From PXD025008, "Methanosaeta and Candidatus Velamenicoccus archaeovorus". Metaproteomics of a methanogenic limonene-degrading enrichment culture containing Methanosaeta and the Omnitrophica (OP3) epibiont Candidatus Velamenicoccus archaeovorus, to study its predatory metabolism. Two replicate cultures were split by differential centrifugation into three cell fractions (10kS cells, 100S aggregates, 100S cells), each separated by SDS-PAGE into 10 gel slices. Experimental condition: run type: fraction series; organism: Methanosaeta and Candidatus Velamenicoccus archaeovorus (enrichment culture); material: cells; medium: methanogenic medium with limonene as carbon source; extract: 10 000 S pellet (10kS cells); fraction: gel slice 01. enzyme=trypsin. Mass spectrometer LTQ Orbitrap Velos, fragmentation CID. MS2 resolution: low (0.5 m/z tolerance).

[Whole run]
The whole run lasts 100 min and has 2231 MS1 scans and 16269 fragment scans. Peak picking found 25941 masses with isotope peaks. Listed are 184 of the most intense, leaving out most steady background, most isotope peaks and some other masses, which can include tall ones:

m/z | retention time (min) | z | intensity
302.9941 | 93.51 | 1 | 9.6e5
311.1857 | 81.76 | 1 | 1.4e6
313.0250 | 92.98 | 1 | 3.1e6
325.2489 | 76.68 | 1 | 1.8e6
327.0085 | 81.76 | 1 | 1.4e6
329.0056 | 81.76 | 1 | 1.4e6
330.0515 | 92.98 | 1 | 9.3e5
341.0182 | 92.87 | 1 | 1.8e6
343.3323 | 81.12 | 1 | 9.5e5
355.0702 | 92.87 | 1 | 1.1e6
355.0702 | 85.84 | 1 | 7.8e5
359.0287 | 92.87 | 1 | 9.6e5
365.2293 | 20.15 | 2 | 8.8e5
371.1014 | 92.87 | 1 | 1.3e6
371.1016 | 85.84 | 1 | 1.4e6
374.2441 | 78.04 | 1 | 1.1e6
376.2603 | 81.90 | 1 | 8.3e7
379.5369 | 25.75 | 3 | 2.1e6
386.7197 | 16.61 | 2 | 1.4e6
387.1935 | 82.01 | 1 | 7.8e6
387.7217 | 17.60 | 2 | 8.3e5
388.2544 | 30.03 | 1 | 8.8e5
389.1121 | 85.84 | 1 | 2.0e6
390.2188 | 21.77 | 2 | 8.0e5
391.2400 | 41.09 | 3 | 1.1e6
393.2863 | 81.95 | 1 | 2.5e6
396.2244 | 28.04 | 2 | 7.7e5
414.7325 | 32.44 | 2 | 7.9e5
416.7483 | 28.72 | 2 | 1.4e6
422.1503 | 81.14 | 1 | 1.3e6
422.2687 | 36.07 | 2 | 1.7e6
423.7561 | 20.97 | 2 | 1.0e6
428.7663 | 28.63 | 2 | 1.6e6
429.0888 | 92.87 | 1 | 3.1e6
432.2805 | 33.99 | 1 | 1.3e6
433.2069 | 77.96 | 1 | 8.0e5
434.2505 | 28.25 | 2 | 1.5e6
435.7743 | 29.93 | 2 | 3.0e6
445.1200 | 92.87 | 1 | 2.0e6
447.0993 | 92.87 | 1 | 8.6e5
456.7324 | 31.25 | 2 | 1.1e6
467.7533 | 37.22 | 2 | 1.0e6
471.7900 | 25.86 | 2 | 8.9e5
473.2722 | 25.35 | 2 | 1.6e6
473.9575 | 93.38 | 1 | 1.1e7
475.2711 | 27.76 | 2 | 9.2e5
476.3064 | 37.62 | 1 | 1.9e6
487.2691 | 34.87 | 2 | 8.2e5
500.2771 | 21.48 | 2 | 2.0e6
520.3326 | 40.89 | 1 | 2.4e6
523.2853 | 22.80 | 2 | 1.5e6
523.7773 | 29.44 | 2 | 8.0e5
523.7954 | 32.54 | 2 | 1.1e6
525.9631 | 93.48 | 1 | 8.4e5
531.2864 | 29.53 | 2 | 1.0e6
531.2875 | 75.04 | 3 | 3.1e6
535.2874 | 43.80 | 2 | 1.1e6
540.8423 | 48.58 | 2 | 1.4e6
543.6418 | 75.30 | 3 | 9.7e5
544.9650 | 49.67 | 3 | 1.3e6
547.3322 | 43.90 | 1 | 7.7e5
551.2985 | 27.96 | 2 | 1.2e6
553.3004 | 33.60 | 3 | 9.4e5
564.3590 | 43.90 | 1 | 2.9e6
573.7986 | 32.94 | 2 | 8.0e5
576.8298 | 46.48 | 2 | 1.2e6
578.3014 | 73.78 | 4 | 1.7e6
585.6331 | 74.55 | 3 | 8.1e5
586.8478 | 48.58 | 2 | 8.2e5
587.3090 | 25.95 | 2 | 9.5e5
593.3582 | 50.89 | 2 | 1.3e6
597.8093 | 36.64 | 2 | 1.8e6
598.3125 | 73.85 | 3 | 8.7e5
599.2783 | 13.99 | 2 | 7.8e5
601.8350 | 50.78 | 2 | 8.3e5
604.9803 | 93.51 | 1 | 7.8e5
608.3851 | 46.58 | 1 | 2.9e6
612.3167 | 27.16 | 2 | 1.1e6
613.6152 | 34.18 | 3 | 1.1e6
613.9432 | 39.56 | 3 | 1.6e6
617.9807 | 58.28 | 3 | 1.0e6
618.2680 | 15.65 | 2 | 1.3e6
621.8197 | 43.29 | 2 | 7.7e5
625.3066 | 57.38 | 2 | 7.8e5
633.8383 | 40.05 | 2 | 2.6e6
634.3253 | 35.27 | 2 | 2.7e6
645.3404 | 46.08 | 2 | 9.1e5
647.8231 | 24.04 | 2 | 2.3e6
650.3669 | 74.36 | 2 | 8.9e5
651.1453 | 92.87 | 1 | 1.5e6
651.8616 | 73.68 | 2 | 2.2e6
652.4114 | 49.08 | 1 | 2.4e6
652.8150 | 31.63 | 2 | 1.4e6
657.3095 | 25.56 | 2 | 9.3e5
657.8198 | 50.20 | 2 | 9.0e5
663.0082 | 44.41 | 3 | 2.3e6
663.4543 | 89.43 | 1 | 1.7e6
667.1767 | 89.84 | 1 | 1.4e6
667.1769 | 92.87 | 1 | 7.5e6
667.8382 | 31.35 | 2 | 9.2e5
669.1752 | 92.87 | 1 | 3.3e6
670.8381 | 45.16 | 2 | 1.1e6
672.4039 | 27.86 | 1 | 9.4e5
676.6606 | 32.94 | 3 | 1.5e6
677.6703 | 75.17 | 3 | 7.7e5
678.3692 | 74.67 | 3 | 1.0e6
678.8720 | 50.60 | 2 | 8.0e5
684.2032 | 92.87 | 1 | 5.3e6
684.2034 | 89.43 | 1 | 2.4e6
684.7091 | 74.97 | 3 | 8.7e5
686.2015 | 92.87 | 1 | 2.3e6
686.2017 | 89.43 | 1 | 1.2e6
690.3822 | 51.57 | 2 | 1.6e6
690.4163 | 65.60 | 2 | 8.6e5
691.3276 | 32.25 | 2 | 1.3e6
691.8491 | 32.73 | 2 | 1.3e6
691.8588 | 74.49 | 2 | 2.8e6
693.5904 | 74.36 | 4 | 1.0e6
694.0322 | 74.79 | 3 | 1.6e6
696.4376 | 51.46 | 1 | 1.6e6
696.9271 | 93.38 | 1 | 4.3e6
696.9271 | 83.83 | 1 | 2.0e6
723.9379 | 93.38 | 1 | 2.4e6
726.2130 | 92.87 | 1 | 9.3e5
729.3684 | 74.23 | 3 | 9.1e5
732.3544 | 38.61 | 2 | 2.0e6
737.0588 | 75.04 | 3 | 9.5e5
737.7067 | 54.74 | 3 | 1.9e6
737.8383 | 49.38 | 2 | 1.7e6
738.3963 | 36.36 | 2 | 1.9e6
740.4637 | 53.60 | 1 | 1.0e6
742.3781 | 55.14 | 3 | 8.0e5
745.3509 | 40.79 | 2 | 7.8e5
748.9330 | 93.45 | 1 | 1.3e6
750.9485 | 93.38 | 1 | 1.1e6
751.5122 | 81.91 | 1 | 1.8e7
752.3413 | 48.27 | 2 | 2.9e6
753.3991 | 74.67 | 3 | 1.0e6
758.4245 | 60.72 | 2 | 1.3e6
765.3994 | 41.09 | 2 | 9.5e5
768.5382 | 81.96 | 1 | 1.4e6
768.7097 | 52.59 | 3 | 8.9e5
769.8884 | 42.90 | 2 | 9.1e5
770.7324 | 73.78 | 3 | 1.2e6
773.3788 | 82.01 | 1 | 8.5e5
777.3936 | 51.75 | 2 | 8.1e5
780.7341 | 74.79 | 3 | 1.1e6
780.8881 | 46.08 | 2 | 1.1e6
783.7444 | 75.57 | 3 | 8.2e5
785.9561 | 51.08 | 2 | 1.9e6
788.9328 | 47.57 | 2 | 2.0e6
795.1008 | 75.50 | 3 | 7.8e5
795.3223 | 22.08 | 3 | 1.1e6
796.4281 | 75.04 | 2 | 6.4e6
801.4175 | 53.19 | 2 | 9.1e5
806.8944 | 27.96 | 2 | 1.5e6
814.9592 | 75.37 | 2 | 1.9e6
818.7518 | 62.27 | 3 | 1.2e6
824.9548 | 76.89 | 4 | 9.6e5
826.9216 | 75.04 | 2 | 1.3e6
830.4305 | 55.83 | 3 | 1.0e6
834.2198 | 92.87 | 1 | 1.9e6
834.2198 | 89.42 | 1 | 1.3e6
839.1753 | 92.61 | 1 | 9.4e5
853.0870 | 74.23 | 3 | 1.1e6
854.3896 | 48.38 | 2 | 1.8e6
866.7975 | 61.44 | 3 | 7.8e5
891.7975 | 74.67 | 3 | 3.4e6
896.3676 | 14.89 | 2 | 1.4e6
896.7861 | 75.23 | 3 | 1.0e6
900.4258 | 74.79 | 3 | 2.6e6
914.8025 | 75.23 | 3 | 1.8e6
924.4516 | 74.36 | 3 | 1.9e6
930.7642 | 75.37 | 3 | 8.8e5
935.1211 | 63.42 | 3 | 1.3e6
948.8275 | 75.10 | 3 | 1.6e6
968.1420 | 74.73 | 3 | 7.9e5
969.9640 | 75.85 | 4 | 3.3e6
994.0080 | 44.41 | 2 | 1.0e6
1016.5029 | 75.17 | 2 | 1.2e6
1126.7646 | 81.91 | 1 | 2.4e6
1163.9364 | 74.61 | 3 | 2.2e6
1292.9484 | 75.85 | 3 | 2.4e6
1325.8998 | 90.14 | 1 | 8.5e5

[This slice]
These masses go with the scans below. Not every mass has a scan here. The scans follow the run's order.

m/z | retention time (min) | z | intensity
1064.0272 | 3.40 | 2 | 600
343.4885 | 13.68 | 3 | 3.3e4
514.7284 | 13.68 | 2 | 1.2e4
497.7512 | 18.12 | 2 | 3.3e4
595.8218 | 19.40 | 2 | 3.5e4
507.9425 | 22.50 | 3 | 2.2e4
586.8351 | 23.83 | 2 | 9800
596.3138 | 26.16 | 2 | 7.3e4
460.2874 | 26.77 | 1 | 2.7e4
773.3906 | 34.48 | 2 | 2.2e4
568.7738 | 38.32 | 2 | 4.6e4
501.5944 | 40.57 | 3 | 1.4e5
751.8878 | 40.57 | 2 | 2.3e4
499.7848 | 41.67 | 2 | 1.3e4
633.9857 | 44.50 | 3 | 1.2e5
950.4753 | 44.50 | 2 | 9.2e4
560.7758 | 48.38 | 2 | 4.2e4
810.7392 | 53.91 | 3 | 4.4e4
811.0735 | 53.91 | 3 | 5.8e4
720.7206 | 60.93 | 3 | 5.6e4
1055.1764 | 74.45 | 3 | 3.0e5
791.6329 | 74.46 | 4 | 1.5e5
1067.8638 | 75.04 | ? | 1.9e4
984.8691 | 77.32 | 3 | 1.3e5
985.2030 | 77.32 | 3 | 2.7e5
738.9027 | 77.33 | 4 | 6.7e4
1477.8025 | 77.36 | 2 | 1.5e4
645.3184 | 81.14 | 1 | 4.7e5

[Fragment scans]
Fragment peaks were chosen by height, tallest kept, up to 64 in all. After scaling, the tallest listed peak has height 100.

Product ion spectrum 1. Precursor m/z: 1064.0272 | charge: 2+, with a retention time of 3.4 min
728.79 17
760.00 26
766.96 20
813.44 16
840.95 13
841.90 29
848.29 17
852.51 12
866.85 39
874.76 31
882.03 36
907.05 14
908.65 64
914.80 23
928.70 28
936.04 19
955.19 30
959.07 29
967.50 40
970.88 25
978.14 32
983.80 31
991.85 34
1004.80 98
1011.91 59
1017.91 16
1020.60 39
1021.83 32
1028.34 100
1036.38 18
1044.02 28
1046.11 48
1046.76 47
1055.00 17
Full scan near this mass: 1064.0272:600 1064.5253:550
Matched peaks: none
Peptide call: no confident match

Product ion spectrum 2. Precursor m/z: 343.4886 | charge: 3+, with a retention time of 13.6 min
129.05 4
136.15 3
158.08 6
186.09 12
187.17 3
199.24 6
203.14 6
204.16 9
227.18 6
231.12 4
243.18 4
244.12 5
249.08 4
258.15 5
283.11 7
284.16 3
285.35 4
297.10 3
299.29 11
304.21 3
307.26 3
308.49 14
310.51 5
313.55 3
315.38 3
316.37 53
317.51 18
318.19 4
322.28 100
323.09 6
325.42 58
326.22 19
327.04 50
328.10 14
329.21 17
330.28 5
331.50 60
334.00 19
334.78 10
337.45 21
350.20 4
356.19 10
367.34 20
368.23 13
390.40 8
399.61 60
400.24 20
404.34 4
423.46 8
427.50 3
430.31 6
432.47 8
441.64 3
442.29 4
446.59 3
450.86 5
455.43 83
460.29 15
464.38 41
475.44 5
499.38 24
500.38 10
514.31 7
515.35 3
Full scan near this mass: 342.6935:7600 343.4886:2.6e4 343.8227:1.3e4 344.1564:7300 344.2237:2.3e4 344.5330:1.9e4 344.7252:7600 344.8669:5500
Matched peaks:
mz,ion
204.16,y2
367.34,y3
514.31,y4
399.61,y6²⁺
464.38,y7²⁺
231.12,b2
186.09,y2-H2O
203.14,a2
331.50,y5²⁺ or b5²⁺
136.15,Imm-Y
Peptide call: TEHM[Oxidation]FYGK - firm, 99%

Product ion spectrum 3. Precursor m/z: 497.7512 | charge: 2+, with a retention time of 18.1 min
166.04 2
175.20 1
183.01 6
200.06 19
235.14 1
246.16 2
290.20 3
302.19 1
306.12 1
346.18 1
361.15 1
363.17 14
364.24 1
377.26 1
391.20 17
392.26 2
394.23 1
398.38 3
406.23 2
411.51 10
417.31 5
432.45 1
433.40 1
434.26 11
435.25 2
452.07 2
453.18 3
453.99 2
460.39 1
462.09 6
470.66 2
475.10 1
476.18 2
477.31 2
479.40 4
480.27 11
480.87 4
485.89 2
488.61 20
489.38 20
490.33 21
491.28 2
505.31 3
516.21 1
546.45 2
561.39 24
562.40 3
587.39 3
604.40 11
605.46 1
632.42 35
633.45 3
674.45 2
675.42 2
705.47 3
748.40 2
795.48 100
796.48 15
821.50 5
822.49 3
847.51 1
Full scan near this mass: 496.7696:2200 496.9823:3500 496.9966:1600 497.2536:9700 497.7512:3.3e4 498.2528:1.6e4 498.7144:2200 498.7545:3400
Matched peaks:
mz,ion
290.20,y2
391.20,y3
490.33,y4
561.39,y5
632.42,y6
795.48,y7
398.38,y7²⁺
200.06,b2
363.17,b3
434.26,b4
505.31,b5
604.40,b6
705.47,b7
183.01,b2-NH3
417.31,b4-NH3
587.39,b6-NH3
488.61,precursor-H2O²⁺
364.24,b3+i
392.26,y3+i
435.25,b4+i
491.28,y4+i
562.40,y5+i
605.46,b6+i
633.45,y6+i
796.48,y7+i
Peptide call: AQYAAVTDR - firm, 99%

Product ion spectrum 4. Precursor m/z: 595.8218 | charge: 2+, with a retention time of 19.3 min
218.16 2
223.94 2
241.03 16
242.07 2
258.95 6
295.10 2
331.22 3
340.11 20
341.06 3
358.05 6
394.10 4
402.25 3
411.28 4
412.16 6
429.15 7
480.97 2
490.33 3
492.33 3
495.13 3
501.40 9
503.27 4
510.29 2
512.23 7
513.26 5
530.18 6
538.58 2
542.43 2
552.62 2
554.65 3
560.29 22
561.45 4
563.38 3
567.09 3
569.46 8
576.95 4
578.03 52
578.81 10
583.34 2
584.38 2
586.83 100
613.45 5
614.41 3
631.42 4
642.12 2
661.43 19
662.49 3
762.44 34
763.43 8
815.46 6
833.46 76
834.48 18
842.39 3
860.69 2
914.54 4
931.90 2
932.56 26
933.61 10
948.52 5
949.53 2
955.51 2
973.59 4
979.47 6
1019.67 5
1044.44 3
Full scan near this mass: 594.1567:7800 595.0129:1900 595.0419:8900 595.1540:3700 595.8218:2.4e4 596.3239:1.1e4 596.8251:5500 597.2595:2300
Matched peaks:
mz,ion
218.16,y2
331.22,y3
402.25,y4
503.27,y5
560.29,y6
661.43,y7
762.44,y8
833.46,y9
932.56,y10
358.05,b4
429.15,b5
530.18,b6
631.42,b7
973.59,b11
1044.44,b12
815.46,y9-H2O
914.54,y10-H2O
501.40,y11-H2O²⁺
241.03,b3-H2O
242.07,b3-NH3
340.11,b4-H2O
412.16,b5-NH3
512.23,b6-H2O
842.39,b10-H2O
955.51,b11-H2O
586.83,precursor-H2O²⁺
561.45,y6+i
662.49,y7+i
763.43,y8+i
834.48,y9+i
933.61,y10+i
Peptide call: NGSVATTGTALAK - firm, 99%

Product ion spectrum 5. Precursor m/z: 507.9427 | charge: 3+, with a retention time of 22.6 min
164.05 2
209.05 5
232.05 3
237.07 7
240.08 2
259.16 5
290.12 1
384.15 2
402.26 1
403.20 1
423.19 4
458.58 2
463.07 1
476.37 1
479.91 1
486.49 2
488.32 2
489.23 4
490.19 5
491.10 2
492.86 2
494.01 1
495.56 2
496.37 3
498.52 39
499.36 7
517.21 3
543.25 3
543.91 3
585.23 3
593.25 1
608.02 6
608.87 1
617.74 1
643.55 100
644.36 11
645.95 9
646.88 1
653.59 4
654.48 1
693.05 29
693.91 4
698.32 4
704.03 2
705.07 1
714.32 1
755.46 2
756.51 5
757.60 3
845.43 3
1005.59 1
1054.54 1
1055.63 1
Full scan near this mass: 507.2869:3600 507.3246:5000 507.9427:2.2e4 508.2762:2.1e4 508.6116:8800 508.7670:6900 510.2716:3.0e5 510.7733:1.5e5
Matched peaks:
mz,ion
232.05,y2
517.21,y4
259.16,y4²⁺
543.25,y10²⁺
608.02,y11²⁺
643.55,y12²⁺
693.05,y13²⁺
237.07,b2
645.95,b12²⁺
209.05,a2
Peptide call: HVAEGVVVVDREGR - firm, 99%

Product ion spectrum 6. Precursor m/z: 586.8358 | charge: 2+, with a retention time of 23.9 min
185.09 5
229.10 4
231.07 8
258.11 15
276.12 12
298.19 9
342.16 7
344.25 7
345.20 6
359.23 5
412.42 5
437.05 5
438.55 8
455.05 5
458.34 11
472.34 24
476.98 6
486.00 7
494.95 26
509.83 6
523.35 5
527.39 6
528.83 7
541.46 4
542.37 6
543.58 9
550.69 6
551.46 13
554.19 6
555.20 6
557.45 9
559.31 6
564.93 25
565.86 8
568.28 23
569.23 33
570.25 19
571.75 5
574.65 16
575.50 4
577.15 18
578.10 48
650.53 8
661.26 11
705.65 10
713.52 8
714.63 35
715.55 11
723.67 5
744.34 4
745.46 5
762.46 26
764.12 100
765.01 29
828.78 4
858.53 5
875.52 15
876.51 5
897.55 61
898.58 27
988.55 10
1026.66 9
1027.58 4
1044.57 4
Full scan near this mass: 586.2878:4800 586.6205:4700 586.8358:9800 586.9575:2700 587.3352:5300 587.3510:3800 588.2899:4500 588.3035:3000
Matched peaks:
mz,ion
276.12,y2
661.26,y5
762.46,y6
875.52,y7
988.55,y8
494.95,y8²⁺
551.46,y9²⁺
185.09,b2
298.19,b3
897.55,b8
1026.66,b9
258.11,y2-H2O
744.34,y6-H2O
745.46,y6-NH3
858.53,y7-NH3
578.10,precursor-H2O²⁺
876.51,y7+i
898.58,b8+i
1027.58,b9+i
Peptide call: ALLLTNRDEK - firm, 99%

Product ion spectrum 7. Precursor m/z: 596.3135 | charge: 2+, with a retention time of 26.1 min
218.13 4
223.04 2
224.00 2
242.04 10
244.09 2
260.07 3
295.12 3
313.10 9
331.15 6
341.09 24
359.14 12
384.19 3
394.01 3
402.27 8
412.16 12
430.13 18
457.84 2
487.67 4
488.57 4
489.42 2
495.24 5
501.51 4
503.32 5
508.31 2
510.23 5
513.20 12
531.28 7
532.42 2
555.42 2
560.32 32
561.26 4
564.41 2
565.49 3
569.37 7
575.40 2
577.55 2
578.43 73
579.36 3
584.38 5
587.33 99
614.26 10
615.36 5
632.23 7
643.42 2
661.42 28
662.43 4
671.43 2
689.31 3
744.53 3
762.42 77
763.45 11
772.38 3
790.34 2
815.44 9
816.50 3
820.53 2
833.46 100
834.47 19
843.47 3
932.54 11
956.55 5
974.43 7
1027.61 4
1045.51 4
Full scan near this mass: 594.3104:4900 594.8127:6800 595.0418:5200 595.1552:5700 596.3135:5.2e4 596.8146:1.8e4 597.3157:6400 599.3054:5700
Relative to scan 4, this peptide measures about 0.98 Da heavier. The peaks in common include scan 4's y2, y4, y5, y6, y7, y8, y9 and y10.
Matched peaks:
mz,ion
218.13,y2
402.27,y4
503.32,y5
560.32,y6
661.42,y7
762.42,y8
833.46,y9
932.54,y10
510.23,y11²⁺
260.07,b3
359.14,b4
430.13,b5
531.28,b6
632.23,b7
689.31,b8
790.34,b9
974.43,b11
1045.51,b12
384.19,y4-H2O
643.42,y7-H2O
815.44,y9-H2O
242.04,b3-H2O
341.09,b4-H2O
412.16,b5-H2O
513.20,b6-H2O
614.26,b7-H2O
772.38,b9-H2O
843.47,b10-H2O
956.55,b11-H2O
587.33,precursor-H2O²⁺
532.42,b6+i
561.26,y6+i
662.43,y7+i
763.45,y8+i
834.47,y9+i
Peptide call: N[Deamidated]GSVATTGTALAK - firm, 99%

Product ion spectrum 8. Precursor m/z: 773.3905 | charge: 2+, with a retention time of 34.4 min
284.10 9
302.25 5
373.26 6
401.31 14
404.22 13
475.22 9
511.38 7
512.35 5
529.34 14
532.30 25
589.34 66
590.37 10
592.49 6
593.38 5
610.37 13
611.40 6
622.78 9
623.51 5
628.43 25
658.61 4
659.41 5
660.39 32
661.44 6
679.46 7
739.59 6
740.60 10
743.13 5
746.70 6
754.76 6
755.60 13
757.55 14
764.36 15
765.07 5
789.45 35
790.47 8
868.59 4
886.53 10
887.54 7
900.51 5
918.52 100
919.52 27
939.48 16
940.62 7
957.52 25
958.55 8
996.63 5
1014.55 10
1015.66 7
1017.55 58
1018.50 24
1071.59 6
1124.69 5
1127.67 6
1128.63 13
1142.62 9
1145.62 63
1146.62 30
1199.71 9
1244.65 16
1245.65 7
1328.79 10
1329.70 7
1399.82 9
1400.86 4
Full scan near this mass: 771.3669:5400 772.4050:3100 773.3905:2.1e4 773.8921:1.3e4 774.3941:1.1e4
Matched peaks:
mz,ion
404.22,y4
475.22,y5
532.30,y6
589.34,y7
660.39,y8
789.45,y9
918.52,y10
1017.55,y11
1145.62,y12
1244.65,y13
622.78,y13²⁺
679.46,y14²⁺
302.25,b3
401.31,b4
529.34,b5
628.43,b6
757.55,b7
886.53,b8
957.52,b9
1014.55,b10
1071.59,b11
1142.62,b12
1199.71,b13
1328.79,b14
1399.82,b15
900.51,y10-H2O
1127.67,y12-H2O
1128.63,y12-NH3
284.10,b3-H2O
511.38,b5-H2O
610.37,b6-H2O
739.59,b7-H2O
868.59,b8-H2O
939.48,b9-H2O
996.63,b10-H2O
1124.69,b12-H2O
373.26,a4
764.36,precursor-H2O²⁺
590.37,y7+i
661.44,y8+i
790.47,y9+i
887.54,b8+i
919.52,y10+i
958.55,b9+i
1015.66,b10+i
1018.50,y11+i
1146.62,y12+i
1245.65,y13+i
1329.70,b14+i
1400.86,b15+i
Peptide call: TSLVQVEEAGGAGEAK - firm, 99%

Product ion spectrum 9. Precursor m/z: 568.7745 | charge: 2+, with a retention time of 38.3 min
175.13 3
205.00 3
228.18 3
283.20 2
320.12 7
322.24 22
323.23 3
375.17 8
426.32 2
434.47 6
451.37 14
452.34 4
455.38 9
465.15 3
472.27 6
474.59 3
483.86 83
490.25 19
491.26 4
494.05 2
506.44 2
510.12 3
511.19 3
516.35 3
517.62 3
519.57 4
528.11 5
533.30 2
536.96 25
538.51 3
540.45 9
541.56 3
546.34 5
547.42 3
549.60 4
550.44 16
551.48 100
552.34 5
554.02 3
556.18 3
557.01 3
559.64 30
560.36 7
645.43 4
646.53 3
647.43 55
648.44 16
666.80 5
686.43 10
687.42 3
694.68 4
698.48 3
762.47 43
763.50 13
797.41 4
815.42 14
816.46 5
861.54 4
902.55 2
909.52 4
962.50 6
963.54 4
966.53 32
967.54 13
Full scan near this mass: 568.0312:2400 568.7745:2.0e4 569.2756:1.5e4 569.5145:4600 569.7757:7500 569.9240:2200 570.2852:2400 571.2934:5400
Matched peaks:
mz,ion
175.13,y1
322.24,y2
451.37,y3
550.44,y4
647.43,y5
762.47,y6
909.52,y7
455.38,y7²⁺
966.53,y8
483.86,y8²⁺
540.45,y9²⁺
228.18,b3
375.17,b4
490.25,b5
686.43,b7
815.42,b8
962.50,b9
533.30,y4-NH3
472.27,b5-H2O
797.41,b8-H2O
559.64,precursor-H2O²⁺
452.34,y3+i
491.26,b5+i
648.44,y5+i
687.42,b7+i
763.50,y6+i
816.46,b8+i
963.54,b9+i
967.54,y8+i
Peptide call: GIGM[Oxidation]DPVEFR - firm, 99%

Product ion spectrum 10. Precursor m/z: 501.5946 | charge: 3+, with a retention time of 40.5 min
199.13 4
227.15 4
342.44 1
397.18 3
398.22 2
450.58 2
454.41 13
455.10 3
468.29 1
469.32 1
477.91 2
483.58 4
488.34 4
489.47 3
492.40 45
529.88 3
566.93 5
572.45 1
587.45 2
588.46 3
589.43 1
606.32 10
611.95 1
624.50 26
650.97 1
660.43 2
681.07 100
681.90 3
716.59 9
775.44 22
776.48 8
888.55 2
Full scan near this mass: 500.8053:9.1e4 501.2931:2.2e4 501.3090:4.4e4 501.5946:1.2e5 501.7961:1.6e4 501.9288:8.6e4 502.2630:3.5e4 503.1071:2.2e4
Matched peaks:
mz,ion
566.93,y9²⁺
624.50,y10²⁺
681.07,y11²⁺
454.41,y11³⁺
716.59,y12²⁺
Peptide call: AALDEIESEEIRK - good, 90%

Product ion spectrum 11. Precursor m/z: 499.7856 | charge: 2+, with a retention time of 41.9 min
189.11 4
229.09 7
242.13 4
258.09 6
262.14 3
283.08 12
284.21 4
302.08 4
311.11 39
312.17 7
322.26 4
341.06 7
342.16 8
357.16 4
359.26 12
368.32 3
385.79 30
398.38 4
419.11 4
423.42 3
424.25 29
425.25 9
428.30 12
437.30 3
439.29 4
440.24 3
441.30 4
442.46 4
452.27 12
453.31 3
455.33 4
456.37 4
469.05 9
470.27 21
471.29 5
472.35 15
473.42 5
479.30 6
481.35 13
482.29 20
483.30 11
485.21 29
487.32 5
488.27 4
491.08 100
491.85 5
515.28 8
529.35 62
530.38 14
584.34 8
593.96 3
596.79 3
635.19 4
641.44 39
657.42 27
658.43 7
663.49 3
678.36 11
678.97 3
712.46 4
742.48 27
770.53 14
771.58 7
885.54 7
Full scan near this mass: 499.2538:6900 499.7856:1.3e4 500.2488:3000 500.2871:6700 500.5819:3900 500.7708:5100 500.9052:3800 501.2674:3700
Matched peaks:
mz,ion
262.14,y2
472.35,y4
529.35,y5
657.42,y6
770.53,y7
385.79,y7²⁺
885.54,y8
229.09,b2
342.16,b3
470.27,b4
455.33,y4-NH3
452.27,b4-H2O
491.08,precursor-H2O²⁺
471.29,b4+i
473.42,y4+i
530.38,y5+i
658.43,y6+i
771.58,y7+i
Peptide call: IDLQGPLSR - firm, 99%

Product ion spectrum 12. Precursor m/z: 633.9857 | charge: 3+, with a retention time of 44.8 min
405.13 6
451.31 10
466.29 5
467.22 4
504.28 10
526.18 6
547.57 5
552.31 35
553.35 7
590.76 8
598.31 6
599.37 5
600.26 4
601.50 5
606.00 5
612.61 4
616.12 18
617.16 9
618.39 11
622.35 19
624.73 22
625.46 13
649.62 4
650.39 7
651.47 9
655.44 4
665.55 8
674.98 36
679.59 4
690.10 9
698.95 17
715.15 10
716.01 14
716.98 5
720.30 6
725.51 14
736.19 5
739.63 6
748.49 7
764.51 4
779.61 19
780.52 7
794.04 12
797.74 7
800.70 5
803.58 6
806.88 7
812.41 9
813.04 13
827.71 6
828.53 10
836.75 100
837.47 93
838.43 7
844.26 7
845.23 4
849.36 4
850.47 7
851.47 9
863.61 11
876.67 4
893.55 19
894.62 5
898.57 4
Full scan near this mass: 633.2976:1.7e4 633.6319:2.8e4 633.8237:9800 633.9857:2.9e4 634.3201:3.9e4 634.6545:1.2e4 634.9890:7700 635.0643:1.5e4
Matched peaks:
mz,ion
451.31,y3
552.31,y4
665.55,y5
779.61,y6
698.95,y12²⁺
812.41,y14²⁺
405.13,b3
504.28,b4
720.30,b6
849.36,b7
618.39,b11²⁺
674.98,b12²⁺
725.51,b13²⁺
863.61,b15²⁺
553.35,y4+i
780.52,y6+i
Peptide call: LYQVSEEGSQNITYIR - firm, 99%

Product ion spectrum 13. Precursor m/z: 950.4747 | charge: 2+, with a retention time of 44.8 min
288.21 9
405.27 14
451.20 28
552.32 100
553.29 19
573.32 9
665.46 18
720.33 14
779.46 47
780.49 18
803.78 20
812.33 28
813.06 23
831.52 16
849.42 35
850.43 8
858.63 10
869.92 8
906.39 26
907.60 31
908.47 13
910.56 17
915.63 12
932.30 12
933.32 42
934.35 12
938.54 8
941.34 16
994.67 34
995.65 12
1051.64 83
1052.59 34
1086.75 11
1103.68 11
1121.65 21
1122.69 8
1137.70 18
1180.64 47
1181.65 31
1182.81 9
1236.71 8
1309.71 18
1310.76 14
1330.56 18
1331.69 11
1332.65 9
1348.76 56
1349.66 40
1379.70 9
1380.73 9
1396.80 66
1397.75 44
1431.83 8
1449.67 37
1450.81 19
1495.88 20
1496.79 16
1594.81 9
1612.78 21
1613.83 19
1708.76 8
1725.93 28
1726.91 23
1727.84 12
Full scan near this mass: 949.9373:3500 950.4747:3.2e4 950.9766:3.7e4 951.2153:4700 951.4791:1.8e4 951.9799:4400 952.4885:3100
The same neutral mass as scan 12, in a different charge state and at about the same time. Shared peaks include that scan's b3, b6, b7, y3, y4, y5 and y6.
Matched peaks:
mz,ion
288.21,y2
451.20,y3
552.32,y4
665.46,y5
779.46,y6
907.60,y7
994.67,y8
1051.64,y9
1180.64,y10
1309.71,y11
1396.80,y12
1495.88,y13
405.27,b3
720.33,b6
849.42,b7
906.39,b8
1121.65,b10
1348.76,b12
1449.67,b13
1612.78,b14
1725.93,b15
1379.70,y12-NH3
573.32,b5-H2O
831.52,b7-H2O
1103.68,b10-H2O
1330.56,b12-H2O
1431.83,b13-H2O
1594.81,b14-H2O
1708.76,b15-NH3
941.34,precursor-H2O²⁺
553.29,y4+i
780.49,y6+i
850.43,b7+i
908.47,y7+i
995.65,y8+i
1052.59,y9+i
1122.69,b10+i
1181.65,y10+i
1310.76,y11+i
1349.66,b12+i
1380.73,y12-NH3+i
1397.75,y12+i
1450.81,b13+i
1496.79,y13+i
1613.83,b14+i
1726.91,b15+i
Peptide call: LYQVSEEGSQNITYIR - firm, 99%

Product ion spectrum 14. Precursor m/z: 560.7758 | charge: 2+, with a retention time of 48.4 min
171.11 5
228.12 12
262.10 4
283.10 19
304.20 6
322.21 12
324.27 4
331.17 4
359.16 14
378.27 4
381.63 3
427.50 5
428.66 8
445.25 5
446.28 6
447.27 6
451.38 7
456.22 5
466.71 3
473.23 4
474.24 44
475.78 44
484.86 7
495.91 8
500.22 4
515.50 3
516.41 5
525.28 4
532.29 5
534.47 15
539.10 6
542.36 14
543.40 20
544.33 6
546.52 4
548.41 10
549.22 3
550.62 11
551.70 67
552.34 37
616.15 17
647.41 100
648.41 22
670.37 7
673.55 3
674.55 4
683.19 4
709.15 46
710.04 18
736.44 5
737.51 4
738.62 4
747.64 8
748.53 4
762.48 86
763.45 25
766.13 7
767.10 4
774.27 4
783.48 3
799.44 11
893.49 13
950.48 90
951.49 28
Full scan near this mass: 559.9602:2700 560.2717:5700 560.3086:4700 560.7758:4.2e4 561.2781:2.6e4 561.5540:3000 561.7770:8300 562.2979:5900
Against scan 9, the neutral mass is about 16.00 Da lighter. Recurring here: that scan's b3, y2, y3, y5 and y6. Shifted by that mass: scan 9's b4 to 359.16, b5 to 474.24, b7 to 670.37, b8 to 799.44, y7 to 893.49.
Matched peaks:
mz,ion
322.21,y2
451.38,y3
647.41,y5
324.27,y5²⁺
762.48,y6
893.49,y7
950.48,y8
475.78,y8²⁺
171.11,b2
228.12,b3
359.16,b4
474.24,b5
670.37,b7
799.44,b8
304.20,y2-H2O
456.22,b5-H2O
331.17,a4
446.28,a5
551.70,precursor-H2O²⁺
648.41,y5+i
763.45,y6+i
951.49,y8+i
Peptide call: GIGMDPVEFR - firm, 99%

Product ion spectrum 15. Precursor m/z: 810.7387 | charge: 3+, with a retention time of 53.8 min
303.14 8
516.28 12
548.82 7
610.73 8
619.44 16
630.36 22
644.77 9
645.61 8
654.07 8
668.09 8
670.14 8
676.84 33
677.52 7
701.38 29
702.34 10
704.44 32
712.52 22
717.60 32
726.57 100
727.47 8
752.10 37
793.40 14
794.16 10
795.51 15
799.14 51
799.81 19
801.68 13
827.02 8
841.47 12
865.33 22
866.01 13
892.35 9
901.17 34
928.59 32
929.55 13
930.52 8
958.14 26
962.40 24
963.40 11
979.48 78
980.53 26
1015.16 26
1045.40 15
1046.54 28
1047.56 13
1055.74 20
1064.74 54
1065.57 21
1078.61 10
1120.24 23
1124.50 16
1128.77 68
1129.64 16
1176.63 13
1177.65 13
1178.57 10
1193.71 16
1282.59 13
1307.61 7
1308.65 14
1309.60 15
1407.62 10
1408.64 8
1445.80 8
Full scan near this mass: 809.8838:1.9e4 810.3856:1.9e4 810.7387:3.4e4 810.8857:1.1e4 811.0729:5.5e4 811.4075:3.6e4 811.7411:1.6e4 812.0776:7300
Matched peaks:
mz,ion
303.14,y2
516.28,y4
630.36,y5
701.38,y6
979.48,y8
1078.61,y9
1193.71,y10
654.07,y11²⁺
752.10,y13²⁺
795.51,y14²⁺
841.47,b7
928.59,b8
1124.50,b10
619.44,b11²⁺
676.84,b12²⁺
726.57,b13²⁺
865.33,b15²⁺
901.17,b16²⁺
958.14,b17²⁺
1015.16,b18²⁺
1064.74,b19²⁺
1128.77,b20²⁺
962.40,y8-NH3
668.09,b12-H2O²⁺
717.60,b13-H2O²⁺
799.14,b14-H2O²⁺
702.34,y6+i
929.55,b8+i
963.40,y8-NH3+i
980.53,y8+i
Peptide call: YRTYSGLSPVIDVYDANNVQR - firm, 99%

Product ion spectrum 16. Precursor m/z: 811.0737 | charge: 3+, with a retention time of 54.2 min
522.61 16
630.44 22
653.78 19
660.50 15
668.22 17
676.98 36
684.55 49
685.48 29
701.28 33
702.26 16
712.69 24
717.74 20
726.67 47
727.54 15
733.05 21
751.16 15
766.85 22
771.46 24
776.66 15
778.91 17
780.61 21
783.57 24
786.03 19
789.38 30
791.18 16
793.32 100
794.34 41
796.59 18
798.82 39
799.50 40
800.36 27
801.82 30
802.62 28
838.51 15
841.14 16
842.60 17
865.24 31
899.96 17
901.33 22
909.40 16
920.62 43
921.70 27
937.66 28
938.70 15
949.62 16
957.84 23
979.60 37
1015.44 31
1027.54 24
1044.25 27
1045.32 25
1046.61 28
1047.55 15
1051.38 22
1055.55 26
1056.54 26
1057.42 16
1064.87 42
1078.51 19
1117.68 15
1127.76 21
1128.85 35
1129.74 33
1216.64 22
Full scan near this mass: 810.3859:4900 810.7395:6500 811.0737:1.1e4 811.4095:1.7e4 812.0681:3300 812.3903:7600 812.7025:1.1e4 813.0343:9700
Matched peaks:
mz,ion
630.44,y5
701.28,y6
979.60,y8
1078.51,y9
653.78,y11²⁺
676.98,b12²⁺
726.67,b13²⁺
865.24,b15²⁺
1015.44,b18²⁺
1064.87,b19²⁺
1128.85,b20²⁺
702.26,y6+i
Peptide call: YRTYSGLSPVIDVYDANNVQR isolated at M+1 - firm, 98%

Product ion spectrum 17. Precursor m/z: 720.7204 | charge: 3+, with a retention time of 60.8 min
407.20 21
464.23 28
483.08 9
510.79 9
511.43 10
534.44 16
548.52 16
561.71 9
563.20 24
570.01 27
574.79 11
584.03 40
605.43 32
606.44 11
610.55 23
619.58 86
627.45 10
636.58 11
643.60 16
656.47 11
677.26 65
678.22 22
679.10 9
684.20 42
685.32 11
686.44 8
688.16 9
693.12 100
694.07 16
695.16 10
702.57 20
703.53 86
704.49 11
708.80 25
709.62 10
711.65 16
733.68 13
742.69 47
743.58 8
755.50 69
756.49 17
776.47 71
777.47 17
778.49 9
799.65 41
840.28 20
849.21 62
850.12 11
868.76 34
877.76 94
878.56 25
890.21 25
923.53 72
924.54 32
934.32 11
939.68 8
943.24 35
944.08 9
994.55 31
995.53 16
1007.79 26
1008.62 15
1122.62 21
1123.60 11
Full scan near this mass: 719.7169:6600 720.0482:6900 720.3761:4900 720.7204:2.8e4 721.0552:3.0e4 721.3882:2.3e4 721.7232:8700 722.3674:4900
Matched peaks:
mz,ion
407.20,y3
464.23,y4
563.20,y5
677.26,y6
776.47,y7
923.53,y8
994.55,y9
1122.62,y11
703.53,y14²⁺
656.47,b6
755.50,b7
548.52,b11²⁺
584.03,b12²⁺
619.58,b13²⁺
693.12,b14²⁺
742.69,b15²⁺
799.65,b16²⁺
849.21,b17²⁺
877.76,b18²⁺
943.24,b19²⁺
1007.79,b20²⁺
610.55,b13-H2O²⁺
678.22,y6+i
756.49,b7+i
777.47,y7+i
995.53,y9+i
1123.60,y11+i
Peptide call: GRVETIVPSVGAAFVNVGMEK - firm, 99%

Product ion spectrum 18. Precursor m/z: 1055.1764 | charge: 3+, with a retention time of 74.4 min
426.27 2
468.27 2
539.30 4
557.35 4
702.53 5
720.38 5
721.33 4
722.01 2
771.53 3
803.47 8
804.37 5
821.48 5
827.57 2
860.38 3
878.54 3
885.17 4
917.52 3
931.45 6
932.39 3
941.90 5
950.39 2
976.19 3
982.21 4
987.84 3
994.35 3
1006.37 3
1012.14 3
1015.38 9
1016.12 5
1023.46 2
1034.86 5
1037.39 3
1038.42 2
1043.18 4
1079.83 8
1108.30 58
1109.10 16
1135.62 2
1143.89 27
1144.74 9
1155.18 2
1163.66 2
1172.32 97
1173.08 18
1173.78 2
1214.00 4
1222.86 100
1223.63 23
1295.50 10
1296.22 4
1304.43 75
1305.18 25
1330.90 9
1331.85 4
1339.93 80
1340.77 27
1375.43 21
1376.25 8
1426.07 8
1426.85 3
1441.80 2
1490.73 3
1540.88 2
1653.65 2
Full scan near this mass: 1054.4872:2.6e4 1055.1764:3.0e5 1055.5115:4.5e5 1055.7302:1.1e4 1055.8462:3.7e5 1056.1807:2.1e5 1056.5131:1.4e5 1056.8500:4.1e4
Matched peaks:
mz,ion
917.52,y8
1441.80,y13
1540.88,y14
827.57,y15²⁺
885.17,y16²⁺
1079.83,y19²⁺
1108.30,y20²⁺
1143.89,y21²⁺
1172.32,y22²⁺
1222.86,y23²⁺
1304.43,y24²⁺
1339.93,y25²⁺
1375.43,y26²⁺
1426.07,y27²⁺
720.38,b7
821.48,b8
878.54,b9
1135.62,b12
1330.90,y25-H2O²⁺
468.27,b5-H2O
539.30,b6-H2O
860.38,b9-H2O
931.45,b10-H2O
803.47,b8-H2O or b16-H2O²⁺
1015.38,y18²⁺ or y9-NH3
1295.50,b25²⁺ or y24-H2O²⁺
932.39,b10-H2O+i
Peptide call: LAETAAYTGAGEFIDIVSGHQDIDDLTQGR - firm, 99%

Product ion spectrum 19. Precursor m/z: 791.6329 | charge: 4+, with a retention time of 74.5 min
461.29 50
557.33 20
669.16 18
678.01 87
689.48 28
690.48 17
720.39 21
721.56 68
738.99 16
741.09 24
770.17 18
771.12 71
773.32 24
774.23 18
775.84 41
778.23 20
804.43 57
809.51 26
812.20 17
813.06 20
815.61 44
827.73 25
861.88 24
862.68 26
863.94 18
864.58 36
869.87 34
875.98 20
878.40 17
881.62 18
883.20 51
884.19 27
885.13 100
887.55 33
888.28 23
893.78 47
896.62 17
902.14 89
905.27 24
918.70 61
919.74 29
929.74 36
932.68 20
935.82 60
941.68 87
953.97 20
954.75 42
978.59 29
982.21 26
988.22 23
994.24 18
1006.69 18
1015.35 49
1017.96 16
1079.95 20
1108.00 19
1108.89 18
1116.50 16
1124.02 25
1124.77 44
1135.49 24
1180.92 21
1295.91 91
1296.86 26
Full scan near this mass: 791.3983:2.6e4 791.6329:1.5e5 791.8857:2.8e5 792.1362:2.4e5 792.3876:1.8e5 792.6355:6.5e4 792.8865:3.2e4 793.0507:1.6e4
The same neutral mass as scan 18, at another charge and at about the same time. Recurring here: scan 18's b7, b9, b12, y15²⁺, y16²⁺, y19²⁺ and y20²⁺.
Matched peaks:
mz,ion
461.29,y4
689.48,y6
804.43,y7
678.01,y12²⁺
721.56,y13²⁺
771.12,y14²⁺
827.73,y15²⁺
885.13,y16²⁺
941.68,y17²⁺
1015.35,y18²⁺
1079.95,y19²⁺
1108.00,y20²⁺
815.61,y23³⁺
869.87,y24³⁺
893.78,y25³⁺
557.33,b6
720.39,b7
878.40,b9
1135.49,b12
861.88,b17²⁺
1124.02,b22²⁺
1180.92,b23²⁺
1295.91,b25²⁺
896.62,b18-H2O²⁺
Peptide call: LAETAAYTGAGEFIDIVSGHQDIDDLTQGR - firm, 99%

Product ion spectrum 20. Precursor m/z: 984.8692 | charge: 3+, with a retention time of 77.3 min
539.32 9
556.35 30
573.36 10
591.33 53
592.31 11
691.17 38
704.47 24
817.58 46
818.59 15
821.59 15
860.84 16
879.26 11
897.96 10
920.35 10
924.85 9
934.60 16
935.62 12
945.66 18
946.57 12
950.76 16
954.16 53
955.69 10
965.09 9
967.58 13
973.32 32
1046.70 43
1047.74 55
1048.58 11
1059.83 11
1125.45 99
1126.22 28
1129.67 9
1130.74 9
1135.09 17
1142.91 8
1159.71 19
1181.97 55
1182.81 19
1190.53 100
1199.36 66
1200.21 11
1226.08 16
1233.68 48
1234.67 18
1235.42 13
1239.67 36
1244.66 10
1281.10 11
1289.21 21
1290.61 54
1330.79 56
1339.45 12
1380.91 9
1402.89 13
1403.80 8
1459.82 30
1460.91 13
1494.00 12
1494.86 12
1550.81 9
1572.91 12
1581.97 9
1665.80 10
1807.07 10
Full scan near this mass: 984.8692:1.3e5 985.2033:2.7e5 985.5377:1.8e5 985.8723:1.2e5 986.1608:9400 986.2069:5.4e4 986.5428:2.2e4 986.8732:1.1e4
Matched peaks:
mz,ion
591.33,y5
704.47,y6
817.58,y7
945.66,y8
1046.70,y9
1159.71,y10
1402.89,y12
1459.82,y13
1572.91,y14
860.84,y15²⁺
1199.36,y22²⁺
556.35,b6
821.59,b9
934.60,b10
1047.74,b11
1233.68,b13
1380.91,b14
691.17,b14²⁺
1494.00,b15
1550.81,b16
897.96,b18²⁺
1125.45,b22²⁺
1181.97,b23²⁺
1339.45,b26²⁺
573.36,y5-H2O
539.32,b6-NH3
1059.83,b21-H2O²⁺
592.31,y5+i
818.59,y7+i
935.62,b10+i
946.57,y8+i
1048.58,b11+i
1460.91,y13+i
1494.86,b15+i
Peptide call: LGANEAPPAIISVFLGDQLTQILDTVEK - firm, 99%

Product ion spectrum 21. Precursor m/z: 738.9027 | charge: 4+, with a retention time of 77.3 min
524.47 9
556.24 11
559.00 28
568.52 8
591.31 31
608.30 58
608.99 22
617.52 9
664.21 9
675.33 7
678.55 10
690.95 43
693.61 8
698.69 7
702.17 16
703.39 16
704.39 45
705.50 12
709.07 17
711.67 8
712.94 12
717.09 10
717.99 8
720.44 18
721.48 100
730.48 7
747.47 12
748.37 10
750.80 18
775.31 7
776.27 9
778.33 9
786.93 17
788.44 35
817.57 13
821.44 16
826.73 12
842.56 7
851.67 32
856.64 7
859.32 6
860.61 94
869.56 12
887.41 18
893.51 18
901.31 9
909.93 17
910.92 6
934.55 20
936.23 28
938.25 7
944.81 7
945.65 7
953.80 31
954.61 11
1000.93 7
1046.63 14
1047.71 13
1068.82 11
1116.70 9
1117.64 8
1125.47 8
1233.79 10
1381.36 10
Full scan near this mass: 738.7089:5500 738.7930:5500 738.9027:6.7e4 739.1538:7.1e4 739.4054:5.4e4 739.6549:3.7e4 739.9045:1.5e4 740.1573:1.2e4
The same neutral mass as scan 20, at another charge and at about the same time. Recurring here: that scan's b14²⁺, b22²⁺, y5, y6, y7, y8, y9 and y15²⁺.
Matched peaks:
mz,ion
591.31,y5
704.39,y6
817.57,y7
945.65,y8
1046.63,y9
702.17,y12²⁺
730.48,y13²⁺
786.93,y14²⁺
860.61,y15²⁺
909.93,y16²⁺
953.80,y17²⁺
556.24,b6
821.44,b9
934.55,b10
1233.79,b13
690.95,b14²⁺
747.47,b15²⁺
776.27,b16²⁺
1068.82,b21²⁺
1125.47,b22²⁺
851.67,y15-H2O²⁺
705.50,y6+i
Peptide call: LGANEAPPAIISVFLGDQLTQILDTVEK - firm, 99%

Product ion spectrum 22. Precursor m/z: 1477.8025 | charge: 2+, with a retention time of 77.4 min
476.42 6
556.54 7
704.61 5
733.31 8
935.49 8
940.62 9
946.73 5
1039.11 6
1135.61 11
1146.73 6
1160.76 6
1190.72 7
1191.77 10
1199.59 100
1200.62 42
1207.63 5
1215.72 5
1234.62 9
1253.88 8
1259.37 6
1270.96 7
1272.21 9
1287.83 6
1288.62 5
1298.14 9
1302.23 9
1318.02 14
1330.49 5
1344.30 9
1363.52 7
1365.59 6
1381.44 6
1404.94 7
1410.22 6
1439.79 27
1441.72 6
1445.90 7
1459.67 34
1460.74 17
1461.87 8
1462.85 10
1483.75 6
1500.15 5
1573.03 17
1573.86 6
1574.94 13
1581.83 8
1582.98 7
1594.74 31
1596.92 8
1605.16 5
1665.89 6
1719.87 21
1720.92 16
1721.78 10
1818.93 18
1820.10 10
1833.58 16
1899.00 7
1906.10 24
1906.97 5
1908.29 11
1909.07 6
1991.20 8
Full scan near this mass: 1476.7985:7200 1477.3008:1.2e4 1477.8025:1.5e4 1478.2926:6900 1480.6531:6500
Matched peaks:
mz,ion
476.42,y4
1287.83,y11
1459.67,y13
1719.87,y15
1818.93,y16
1906.10,y17
1199.59,y22²⁺
1234.62,y23²⁺
1665.89,b17
1906.97,b19
1441.72,y13-H2O
733.31,b8-NH3
1215.72,b13-H2O
1460.74,y13+i
1720.92,y15+i
1820.10,y16+i
Peptide call: LGANEAPPAIISVFLGDQLTQILDTVEK isolated at M+2 - good, 90%

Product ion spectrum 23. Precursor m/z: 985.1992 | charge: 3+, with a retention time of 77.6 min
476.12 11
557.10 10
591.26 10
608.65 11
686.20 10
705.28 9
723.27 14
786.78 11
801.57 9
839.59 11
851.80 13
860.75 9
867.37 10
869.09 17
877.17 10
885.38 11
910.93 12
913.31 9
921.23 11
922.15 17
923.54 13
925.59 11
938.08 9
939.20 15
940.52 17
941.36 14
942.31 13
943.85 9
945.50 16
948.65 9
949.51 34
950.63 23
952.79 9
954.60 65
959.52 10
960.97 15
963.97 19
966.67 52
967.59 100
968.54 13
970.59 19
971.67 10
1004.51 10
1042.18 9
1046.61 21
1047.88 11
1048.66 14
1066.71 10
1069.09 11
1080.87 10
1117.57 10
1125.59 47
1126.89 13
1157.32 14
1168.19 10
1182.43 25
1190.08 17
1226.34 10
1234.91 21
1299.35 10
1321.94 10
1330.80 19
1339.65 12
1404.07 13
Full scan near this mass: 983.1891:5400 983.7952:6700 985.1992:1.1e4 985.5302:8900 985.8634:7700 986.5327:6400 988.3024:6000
Compared with scan 20, this peptide measures about 0.99 Da heavier. Recurring here: that scan's b22²⁺, b23²⁺, y5, y8, y9 and y15²⁺.
Matched peaks:
mz,ion
591.26,y5
945.50,y8
1046.61,y9
860.75,y15²⁺
1066.71,y19²⁺
1299.35,y24²⁺
1048.66,b11
954.60,b19²⁺
1069.09,b21²⁺
1125.59,b22²⁺
1182.43,b23²⁺
1234.91,y23²⁺ or b13
Peptide call: LGAN[Deamidated]EAPPAIISVFLGDQLTQILDTVEK - fair, 80%

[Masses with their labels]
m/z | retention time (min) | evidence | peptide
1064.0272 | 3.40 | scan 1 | not assigned
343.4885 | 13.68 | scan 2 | TEHM[Oxidation]FYGK
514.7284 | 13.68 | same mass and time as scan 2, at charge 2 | TEHM[Oxidation]FYGK
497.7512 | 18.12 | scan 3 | AQYAAVTDR
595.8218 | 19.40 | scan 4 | NGSVATTGTALAK
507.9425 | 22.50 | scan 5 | HVAEGVVVVDREGR
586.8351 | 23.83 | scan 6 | ALLLTNRDEK
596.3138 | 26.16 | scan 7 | N[Deamidated]GSVATTGTALAK
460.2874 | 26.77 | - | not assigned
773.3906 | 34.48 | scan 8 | TSLVQVEEAGGAGEAK
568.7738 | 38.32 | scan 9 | GIGM[Oxidation]DPVEFR
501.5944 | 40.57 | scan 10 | AALDEIESEEIRK
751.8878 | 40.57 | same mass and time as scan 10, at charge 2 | AALDEIESEEIRK
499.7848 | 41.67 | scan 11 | IDLQGPLSR
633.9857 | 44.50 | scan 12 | LYQVSEEGSQNITYIR
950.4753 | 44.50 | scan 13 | LYQVSEEGSQNITYIR
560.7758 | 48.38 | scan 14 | GIGMDPVEFR
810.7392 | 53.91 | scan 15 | YRTYSGLSPVIDVYDANNVQR
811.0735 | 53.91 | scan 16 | YRTYSGLSPVIDVYDANNVQR isolated at M+1
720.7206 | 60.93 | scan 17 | GRVETIVPSVGAAFVNVGMEK
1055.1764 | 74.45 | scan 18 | LAETAAYTGAGEFIDIVSGHQDIDDLTQGR
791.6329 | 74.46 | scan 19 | LAETAAYTGAGEFIDIVSGHQDIDDLTQGR
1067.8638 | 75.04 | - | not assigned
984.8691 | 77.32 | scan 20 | LGANEAPPAIISVFLGDQLTQILDTVEK
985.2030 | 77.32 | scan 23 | LGAN[Deamidated]EAPPAIISVFLGDQLTQILDTVEK (uncertain)
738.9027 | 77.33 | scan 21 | LGANEAPPAIISVFLGDQLTQILDTVEK
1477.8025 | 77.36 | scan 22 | LGANEAPPAIISVFLGDQLTQILDTVEK isolated at M+2
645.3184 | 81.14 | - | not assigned